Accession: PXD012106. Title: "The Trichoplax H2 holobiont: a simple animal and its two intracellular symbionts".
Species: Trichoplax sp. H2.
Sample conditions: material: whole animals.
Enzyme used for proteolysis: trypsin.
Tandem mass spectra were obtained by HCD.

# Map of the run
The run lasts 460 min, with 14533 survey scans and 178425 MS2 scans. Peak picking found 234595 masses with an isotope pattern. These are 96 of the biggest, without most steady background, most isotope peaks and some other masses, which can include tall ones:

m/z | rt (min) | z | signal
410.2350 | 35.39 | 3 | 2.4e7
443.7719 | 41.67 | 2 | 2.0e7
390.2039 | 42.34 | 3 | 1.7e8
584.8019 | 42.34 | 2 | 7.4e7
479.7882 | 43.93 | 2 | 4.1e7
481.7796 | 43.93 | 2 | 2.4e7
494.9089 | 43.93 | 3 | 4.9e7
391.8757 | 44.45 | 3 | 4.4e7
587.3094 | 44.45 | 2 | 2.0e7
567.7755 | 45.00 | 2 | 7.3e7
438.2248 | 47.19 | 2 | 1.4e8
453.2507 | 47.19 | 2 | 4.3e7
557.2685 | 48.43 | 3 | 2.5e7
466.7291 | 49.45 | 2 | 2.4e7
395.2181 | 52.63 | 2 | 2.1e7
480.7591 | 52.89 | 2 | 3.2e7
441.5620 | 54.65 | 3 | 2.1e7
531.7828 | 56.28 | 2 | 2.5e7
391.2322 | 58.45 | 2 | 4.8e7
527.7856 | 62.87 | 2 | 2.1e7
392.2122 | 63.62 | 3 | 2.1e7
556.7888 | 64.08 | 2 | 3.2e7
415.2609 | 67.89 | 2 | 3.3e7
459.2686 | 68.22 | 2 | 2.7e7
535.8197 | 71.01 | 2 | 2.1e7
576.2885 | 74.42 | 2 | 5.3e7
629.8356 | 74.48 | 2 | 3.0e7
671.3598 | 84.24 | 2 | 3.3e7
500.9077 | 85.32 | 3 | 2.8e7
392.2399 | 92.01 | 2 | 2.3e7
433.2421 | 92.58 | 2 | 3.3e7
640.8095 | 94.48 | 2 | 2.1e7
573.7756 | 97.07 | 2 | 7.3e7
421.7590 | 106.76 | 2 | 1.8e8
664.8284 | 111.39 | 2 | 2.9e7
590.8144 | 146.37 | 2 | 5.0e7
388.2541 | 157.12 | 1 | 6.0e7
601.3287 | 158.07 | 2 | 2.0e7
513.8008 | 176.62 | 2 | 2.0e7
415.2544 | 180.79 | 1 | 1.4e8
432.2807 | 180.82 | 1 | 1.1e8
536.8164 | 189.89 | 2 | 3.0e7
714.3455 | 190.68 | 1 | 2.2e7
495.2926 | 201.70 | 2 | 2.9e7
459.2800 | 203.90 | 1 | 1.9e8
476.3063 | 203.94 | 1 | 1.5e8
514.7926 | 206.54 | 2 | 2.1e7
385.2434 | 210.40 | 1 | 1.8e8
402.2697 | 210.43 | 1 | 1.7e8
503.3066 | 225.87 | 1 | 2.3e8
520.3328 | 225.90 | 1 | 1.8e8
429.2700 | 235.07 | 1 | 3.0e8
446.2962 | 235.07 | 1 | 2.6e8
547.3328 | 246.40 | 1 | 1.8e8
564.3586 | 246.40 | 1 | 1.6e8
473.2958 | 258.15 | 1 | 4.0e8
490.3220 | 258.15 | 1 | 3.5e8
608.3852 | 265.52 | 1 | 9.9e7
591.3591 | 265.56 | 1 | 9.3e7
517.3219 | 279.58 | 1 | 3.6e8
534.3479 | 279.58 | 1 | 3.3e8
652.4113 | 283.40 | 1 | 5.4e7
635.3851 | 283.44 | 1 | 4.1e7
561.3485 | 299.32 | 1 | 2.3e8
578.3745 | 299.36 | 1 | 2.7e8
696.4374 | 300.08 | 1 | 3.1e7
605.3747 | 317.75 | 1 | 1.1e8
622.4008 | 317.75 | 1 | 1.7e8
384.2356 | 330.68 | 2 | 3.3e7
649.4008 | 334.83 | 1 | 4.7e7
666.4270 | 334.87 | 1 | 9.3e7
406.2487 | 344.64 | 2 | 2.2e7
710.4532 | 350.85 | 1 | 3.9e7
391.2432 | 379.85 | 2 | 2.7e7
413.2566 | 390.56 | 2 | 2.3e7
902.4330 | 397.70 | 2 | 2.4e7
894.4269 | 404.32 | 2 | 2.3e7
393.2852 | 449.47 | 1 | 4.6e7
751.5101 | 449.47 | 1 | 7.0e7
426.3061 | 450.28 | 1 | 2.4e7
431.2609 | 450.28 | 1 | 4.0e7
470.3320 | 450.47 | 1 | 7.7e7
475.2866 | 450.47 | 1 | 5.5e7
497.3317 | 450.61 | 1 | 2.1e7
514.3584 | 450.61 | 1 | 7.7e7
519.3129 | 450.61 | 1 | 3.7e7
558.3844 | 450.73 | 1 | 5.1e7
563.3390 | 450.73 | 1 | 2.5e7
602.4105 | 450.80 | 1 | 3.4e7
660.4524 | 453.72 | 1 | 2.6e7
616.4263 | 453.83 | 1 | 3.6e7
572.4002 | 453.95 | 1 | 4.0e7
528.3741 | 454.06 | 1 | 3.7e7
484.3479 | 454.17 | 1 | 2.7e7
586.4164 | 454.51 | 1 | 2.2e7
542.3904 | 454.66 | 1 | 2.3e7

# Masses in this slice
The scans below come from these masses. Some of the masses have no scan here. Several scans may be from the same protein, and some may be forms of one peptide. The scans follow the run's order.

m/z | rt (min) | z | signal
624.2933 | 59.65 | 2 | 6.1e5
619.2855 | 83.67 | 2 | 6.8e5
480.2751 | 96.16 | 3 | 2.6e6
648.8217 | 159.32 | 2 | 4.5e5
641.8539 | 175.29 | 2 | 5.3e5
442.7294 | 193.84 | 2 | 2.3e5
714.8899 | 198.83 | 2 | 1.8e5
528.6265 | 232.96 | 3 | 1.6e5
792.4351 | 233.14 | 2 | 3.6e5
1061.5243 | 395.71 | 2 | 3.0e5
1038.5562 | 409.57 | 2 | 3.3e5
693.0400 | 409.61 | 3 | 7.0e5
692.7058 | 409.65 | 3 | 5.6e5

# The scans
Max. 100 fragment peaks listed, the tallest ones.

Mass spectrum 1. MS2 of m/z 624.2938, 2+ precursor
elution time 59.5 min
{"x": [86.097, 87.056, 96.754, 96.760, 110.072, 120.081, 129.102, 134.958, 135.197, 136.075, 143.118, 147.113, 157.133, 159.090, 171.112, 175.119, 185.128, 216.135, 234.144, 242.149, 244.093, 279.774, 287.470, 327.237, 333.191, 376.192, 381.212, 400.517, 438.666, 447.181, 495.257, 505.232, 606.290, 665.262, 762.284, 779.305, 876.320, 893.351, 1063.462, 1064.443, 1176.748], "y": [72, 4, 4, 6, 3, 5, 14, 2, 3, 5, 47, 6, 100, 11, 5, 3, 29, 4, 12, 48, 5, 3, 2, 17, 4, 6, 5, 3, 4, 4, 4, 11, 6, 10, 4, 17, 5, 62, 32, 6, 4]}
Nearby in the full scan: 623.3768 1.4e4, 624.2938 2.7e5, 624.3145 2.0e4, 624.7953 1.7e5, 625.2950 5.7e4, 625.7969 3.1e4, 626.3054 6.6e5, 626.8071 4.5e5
ID: AIGINNC(+57.02)ENSR
ID confidence: 99%
Fragment ions:
ion	m/z
y1	175.119
y3	376.192
y4	505.232
y5	665.262
y6	779.305
y7	893.351
y7^2+	447.181
y9	1063.462
b2	185.128
b3	242.149
y6-NH3	762.284
y7-NH3	876.320
y7-NH3^2+	438.666
a2	157.133
internal-IG-CO	143.118
internal-IG	171.112
internal-EN	244.093
L/I immonium	86.097
N immonium	87.056

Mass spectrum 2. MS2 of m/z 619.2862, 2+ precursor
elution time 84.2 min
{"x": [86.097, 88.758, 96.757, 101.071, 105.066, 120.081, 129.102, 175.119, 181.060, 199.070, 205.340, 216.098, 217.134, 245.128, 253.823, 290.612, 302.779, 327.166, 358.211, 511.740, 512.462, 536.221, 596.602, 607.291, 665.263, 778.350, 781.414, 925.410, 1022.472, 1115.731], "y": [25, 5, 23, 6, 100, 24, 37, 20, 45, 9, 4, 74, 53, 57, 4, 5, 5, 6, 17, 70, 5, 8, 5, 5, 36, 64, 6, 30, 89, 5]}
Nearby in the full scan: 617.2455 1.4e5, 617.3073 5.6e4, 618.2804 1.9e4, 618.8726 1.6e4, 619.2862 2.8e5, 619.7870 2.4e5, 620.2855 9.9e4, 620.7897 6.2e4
ID: SQPFIEC(+57.02)NSR
ID confidence: 99%
Fragment ions:
ion	m/z
y1	175.119
y4	536.221
y5	665.263
y6	778.350
y7	925.410
y8	1022.472
y8^2+	511.740
b2	216.098
b2-NH3	199.070
internal-PF-CO	217.134
internal-PF	245.128
internal-PFI	358.211
L/I immonium	86.097
Q immonium	101.071
F immonium	120.081

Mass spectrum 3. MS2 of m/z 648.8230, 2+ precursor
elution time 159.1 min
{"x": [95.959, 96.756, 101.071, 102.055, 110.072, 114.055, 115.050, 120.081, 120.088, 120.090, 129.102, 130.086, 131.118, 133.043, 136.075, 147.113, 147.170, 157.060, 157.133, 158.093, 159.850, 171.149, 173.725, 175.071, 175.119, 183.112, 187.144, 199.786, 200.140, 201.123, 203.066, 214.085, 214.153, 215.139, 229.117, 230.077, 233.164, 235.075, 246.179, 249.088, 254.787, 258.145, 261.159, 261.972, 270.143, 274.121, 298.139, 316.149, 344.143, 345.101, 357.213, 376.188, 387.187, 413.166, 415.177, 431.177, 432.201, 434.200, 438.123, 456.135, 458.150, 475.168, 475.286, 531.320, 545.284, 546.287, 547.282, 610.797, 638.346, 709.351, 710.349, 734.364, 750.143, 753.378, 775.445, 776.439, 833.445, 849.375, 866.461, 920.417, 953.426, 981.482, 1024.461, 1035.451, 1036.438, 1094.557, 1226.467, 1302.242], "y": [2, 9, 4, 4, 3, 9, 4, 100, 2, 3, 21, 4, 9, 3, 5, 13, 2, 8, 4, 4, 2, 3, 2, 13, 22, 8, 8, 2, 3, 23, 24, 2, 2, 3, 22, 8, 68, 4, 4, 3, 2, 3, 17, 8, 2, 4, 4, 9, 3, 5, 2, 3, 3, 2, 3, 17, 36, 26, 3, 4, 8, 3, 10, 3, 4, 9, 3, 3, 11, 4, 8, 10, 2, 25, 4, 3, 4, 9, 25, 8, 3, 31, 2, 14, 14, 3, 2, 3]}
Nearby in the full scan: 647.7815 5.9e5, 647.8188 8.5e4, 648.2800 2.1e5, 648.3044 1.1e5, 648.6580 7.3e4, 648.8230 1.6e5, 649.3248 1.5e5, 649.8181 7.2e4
ID: SDIDIDYTQVK
ID confidence: 90%
Fragment ions:
ion	m/z
y1	147.113
y2	246.179
y4	475.286
y5	638.346
y6	753.378
y7	866.461
y8	981.482
y9	1094.557
b2	203.066
b3	316.149
b4	431.177
y1-H2O	129.102
y1-NH3	130.086
y3-NH3	357.213
b3-H2O	298.139
b4-H2O	413.166
a2	175.071
internal-DID	344.143
Q immonium	101.071
Y immonium	136.075

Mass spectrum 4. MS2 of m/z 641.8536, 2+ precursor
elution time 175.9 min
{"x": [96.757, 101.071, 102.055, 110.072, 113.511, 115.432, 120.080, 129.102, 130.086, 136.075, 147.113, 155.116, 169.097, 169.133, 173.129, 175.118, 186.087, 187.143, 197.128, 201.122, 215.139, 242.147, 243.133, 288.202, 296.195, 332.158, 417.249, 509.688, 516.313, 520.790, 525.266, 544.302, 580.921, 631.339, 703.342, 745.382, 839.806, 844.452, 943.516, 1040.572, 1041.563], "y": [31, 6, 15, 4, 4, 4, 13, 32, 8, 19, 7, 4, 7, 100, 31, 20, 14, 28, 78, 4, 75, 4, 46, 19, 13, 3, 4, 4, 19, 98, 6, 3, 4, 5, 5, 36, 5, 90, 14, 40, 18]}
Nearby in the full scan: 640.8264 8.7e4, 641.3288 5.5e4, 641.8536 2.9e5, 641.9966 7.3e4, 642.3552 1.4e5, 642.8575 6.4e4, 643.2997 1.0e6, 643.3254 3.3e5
ID: IEPVVNDVEIR
ID confidence: 99%
Fragment ions:
ion	m/z
y1	175.118
y2	288.202
y3	417.249
y4	516.313
y5	631.339
y6	745.382
y7	844.452
y8	943.516
y9	1040.572
y9^2+	520.790
b2	243.133
a2	215.139
internal-PV-CO	169.133
internal-PV	197.128
internal-PVV	296.195
internal-PVVND	525.266
E immonium	102.055

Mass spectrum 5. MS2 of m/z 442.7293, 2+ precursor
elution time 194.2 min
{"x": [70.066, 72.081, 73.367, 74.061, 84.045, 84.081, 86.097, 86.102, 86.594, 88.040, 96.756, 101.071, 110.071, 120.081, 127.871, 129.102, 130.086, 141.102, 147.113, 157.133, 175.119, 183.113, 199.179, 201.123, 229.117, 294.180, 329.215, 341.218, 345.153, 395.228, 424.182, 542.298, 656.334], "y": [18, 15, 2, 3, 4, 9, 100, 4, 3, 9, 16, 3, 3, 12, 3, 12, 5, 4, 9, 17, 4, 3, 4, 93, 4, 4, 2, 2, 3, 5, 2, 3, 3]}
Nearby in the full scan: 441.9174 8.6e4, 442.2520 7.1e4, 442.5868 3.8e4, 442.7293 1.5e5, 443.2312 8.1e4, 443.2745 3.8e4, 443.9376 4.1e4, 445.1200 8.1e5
ID: DINFTFK
ID confidence: 85%
Alternative assignments: anything else 15%
Fragment ions:
ion	m/z
y1	147.113
y2	294.180
y3	395.228
y4	542.298
y5	656.334
b2	229.117
y1-H2O	129.102
y1-NH3	130.086
a1	88.040
a2	201.123
T immonium	74.061
K-NH3 immonium	84.081
L/I immonium	86.097
F immonium	120.081

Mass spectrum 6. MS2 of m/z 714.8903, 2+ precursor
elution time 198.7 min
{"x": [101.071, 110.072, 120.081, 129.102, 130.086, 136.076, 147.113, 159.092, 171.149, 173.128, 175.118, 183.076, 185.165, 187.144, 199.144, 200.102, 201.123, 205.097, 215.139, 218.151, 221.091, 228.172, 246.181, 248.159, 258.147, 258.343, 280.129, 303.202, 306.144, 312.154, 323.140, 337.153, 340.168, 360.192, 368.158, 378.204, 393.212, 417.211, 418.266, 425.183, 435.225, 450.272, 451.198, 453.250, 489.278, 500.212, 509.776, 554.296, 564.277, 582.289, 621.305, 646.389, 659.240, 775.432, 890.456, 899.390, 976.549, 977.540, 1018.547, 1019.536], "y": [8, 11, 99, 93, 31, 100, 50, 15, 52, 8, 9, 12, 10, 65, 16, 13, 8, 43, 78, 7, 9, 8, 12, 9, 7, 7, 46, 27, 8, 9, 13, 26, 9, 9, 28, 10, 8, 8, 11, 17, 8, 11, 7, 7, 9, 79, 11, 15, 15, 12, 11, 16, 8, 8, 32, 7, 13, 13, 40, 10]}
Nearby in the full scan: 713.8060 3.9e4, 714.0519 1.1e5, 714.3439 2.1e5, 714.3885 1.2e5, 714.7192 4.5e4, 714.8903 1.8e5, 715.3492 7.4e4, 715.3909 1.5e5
ID: (-17.03)-QVTVKDEPVFGVK
ID confidence: 99%
Fragment ions:
ion	m/z
y1	147.113
y2	246.181
y3	303.202
y4	450.272
y6	646.389
y7	775.432
y8	890.456
y9	1018.547
y9^2+	509.776
b3	312.154
y1-H2O	129.102
y1-NH3	130.086
y2-H2O	228.172
b4-H2O	393.212
Q immonium	101.071
F immonium	120.081

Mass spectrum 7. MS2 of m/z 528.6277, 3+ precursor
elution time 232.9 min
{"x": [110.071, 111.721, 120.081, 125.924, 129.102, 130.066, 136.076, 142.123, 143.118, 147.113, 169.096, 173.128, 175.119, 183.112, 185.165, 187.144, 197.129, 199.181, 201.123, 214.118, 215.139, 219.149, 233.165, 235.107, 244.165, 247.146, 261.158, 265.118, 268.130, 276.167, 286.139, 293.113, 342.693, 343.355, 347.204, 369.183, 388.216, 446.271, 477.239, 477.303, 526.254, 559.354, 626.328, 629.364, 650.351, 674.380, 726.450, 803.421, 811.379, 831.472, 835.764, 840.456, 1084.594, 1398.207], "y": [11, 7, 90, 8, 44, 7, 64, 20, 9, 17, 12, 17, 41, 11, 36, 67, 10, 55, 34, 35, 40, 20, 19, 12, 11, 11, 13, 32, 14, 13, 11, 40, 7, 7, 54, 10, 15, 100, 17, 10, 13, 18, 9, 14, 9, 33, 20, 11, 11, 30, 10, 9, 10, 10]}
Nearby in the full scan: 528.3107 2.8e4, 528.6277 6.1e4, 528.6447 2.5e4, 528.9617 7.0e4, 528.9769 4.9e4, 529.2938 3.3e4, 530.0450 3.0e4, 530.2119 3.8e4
ID: ITPSTPALEDIVATR
ID confidence: 99%
Fragment ions:
ion	m/z
y1	175.119
y2	276.167
y3	347.204
y4	446.271
y5	559.354
y6	674.380
y7	803.421
y10	1084.594
b2	215.139
b2-H2O	197.129
b7-H2O	650.351
a2	187.144
internal-TPS-H2O	268.130
internal-TPS	286.139

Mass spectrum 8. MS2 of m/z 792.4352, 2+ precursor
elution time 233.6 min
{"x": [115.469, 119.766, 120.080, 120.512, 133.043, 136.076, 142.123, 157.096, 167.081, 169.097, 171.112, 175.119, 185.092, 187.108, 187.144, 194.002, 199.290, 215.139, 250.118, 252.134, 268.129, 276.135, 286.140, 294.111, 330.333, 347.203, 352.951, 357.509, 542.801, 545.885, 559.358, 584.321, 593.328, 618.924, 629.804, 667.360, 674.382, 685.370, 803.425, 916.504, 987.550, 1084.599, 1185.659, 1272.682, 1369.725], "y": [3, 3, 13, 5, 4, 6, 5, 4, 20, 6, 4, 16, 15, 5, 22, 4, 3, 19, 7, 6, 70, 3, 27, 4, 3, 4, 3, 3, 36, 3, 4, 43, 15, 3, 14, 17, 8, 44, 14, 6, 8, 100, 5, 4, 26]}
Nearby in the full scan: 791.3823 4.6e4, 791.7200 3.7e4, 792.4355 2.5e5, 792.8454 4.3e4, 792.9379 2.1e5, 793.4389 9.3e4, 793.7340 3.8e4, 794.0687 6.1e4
Same neutral mass as scan 7, at another charge. The peaks in common include that scan's b2, y1, y3, y5, y6, y7 and y10.
ID: ITPSTPALEDIVATR
ID confidence: 99%
Fragment ions:
ion	m/z
y1	175.119
y3	347.203
y5	559.358
y6	674.382
y7	803.425
y8	916.504
y9	987.550
y10	1084.599
y10^2+	542.801
y11	1185.659
y11^2+	593.328
y12	1272.682
y13	1369.725
y13^2+	685.370
b2	215.139
y11-H2O^2+	584.321
a2	187.144
internal-PS-CO	157.096
internal-PS-H2O	167.081
internal-PA	169.097
internal-VA	171.112
internal-PS	185.092
internal-TPS-H2O	268.129
internal-TPS	286.140

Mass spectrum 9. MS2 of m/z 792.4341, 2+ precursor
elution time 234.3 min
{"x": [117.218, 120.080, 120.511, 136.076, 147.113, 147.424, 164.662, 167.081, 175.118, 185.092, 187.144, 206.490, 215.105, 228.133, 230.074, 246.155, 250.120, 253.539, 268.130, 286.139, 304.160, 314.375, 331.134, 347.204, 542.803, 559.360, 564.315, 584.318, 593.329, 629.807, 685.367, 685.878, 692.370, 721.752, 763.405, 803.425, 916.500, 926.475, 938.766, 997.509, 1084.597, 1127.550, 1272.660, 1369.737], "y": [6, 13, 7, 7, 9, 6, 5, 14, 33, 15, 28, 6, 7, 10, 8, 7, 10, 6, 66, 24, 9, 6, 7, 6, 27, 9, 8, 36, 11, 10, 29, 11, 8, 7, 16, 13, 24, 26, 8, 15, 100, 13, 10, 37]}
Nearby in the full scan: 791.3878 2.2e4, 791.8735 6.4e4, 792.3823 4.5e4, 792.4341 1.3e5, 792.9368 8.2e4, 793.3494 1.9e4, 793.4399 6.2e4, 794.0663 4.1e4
The same precursor as scan 8. Shared peaks include scan 8's y7, y8, y10, y10^2+, y11^2+, y12, y13 and y13^2+.
ID: ITPSTPALEDIVATR
ID confidence: 99%
Fragment ions:
ion	m/z
y1	175.118
y3	347.204
y5	559.360
y7	803.425
y8	916.500
y10	1084.597
y10^2+	542.803
y11^2+	593.329
y12	1272.660
y13	1369.737
y13^2+	685.367
y11-H2O^2+	584.318
a2	187.144
internal-PS-H2O	167.081
internal-PS	185.092
internal-TPS-H2O	268.130
internal-TPS	286.139
Looks chimeric with: GGLNDEAYAQFLER (2+), giving b3 228.133, y2 304.160, y4 564.315, y5 692.370, y6 763.405, y7 926.475, y8 997.509

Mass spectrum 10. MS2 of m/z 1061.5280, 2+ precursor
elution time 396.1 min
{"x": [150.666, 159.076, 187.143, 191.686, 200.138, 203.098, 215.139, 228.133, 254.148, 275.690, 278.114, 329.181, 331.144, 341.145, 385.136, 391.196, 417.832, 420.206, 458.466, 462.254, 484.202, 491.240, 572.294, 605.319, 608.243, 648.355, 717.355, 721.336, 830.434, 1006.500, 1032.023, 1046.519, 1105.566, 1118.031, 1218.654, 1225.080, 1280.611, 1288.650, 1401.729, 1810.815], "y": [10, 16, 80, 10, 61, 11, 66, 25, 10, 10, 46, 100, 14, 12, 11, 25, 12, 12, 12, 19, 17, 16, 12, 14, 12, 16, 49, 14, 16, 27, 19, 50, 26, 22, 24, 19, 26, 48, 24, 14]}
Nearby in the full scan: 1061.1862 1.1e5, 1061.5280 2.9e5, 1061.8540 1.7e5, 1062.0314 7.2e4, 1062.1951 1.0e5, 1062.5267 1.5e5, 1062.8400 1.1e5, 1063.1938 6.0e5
ID: YNLC(+57.02)GLIEITDLPNEVMK
ID confidence: 90%
Fragment ions:
ion	m/z
y6	717.355
y7	830.434
y9	1046.519
y11	1288.650
y12	1401.729
b2	278.114
b3	391.196
b5	608.243
b6	721.336
internal-LC(+57.02)G	331.144
internal-PNE	341.145

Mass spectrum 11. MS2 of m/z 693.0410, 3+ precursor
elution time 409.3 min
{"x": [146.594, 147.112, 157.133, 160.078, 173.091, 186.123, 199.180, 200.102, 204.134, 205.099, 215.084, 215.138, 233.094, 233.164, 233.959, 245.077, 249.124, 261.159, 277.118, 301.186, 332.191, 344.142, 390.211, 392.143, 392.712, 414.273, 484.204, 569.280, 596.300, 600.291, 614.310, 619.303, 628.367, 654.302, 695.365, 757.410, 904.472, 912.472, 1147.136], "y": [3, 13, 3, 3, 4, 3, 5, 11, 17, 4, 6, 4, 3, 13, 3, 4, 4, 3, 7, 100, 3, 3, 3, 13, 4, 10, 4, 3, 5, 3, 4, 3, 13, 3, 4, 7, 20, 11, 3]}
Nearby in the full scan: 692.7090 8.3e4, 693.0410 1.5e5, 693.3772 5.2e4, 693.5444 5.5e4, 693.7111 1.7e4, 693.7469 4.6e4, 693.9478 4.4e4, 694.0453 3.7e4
ID: LTGDNLVAQFIFEDVLPGK picked at isotope +1
ID confidence: 99%
Fragment ions:
ion	m/z
y1	147.112
y2	204.134
y3	301.186
y4	414.273
y6	628.367
y7	757.410
y8	904.472
b2	215.138
b6	614.310
b9	912.472
y2-H2O	186.123
b5-NH3	484.204
b6-H2O	596.300
b7-H2O	695.365
internal-AQ	200.102
internal-FI-CO	233.164
internal-ED	245.077
internal-FE-CO	249.124
internal-FI	261.159
internal-FE	277.118
internal-EDV	344.142
internal-FED	392.143

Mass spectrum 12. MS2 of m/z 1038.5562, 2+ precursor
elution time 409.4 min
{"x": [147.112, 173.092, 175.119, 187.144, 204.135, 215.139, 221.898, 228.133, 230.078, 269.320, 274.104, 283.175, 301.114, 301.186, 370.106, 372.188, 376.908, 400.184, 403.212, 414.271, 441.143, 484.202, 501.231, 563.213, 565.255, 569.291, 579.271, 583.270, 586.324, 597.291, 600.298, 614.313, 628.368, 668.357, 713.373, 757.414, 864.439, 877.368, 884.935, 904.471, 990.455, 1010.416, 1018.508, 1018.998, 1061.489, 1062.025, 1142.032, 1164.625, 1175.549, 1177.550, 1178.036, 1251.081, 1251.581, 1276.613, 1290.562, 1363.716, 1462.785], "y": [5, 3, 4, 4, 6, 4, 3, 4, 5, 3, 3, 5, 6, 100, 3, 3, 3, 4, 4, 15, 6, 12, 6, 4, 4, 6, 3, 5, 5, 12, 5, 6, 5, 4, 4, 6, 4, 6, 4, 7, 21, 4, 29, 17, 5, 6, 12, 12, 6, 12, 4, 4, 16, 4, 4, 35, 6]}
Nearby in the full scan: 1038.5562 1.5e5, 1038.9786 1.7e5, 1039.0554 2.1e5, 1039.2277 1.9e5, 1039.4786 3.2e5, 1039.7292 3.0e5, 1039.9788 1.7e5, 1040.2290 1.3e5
ID: LTGDNLVAQFIFEDVLPGK
ID confidence: 99%
Fragment ions:
ion	m/z
y1	147.112
y2	204.135
y3	301.186
y4	414.271
y6	628.368
y7	757.414
y8	904.471
y10	1164.625
y12	1363.716
y13	1462.785
b2	215.139
b5	501.231
b6	614.313
b7	713.373
y3-H2O	283.175
b5-NH3	484.202
b6-NH3	597.291
a2	187.144
internal-NL	228.133
internal-DN	230.078
internal-TGD	274.104
internal-GDNL	400.184

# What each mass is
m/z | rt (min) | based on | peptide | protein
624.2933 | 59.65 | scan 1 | AIGINNC(+57.02)ENSR | SD-repeat containing protein B domain-containing protein (B3RTT4)
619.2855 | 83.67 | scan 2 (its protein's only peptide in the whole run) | SQPFIEC(+57.02)NSR | Collagen IV NC1 domain-containing protein (B3S7P5) (rests on one peptide)
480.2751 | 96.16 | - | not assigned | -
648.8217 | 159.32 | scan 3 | SDIDIDYTQVK | SD-repeat containing protein B domain-containing protein (B3RTT4)
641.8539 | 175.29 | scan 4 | IEPVVNDVEIR | SD-repeat containing protein B domain-containing protein (B3RTT4)
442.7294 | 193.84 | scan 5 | DINFTFK | SD-repeat containing protein B domain-containing protein (B3RTT4)
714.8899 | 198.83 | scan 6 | (-17.03)-QVTVKDEPVFGVK | SD-repeat containing protein B domain-containing protein (B3RTT4)
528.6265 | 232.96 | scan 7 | ITPSTPALEDIVATR | SD-repeat containing protein B domain-containing protein (B3RTT4)
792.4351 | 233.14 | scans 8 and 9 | ITPSTPALEDIVATR | SD-repeat containing protein B domain-containing protein (B3RTT4)
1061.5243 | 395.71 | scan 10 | YNLC(+57.02)GLIEITDLPNEVMK | SD-repeat containing protein B domain-containing protein (B3RTT4)
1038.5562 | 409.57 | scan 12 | LTGDNLVAQFIFEDVLPGK | SD-repeat containing protein B domain-containing protein (B3RTT4)
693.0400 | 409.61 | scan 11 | LTGDNLVAQFIFEDVLPGK picked at isotope +1 | SD-repeat containing protein B domain-containing protein (B3RTT4)
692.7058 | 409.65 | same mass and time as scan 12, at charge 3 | LTGDNLVAQFIFEDVLPGK | SD-repeat containing protein B domain-containing protein (B3RTT4)

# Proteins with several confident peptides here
- Scans 1, 3, 4, 5, 6, 7, 8, 9, 10, 11 and 12: 8 peptides of SD-repeat containing protein B domain-containing protein (TRIADDRAFT_56039, B3RTT4, Trichoplax adhaerens). These scans cover residues 35-45, 111-117, 358-390, 450-462, 506-524, 736-746 and 940-950 of its 1173 residues.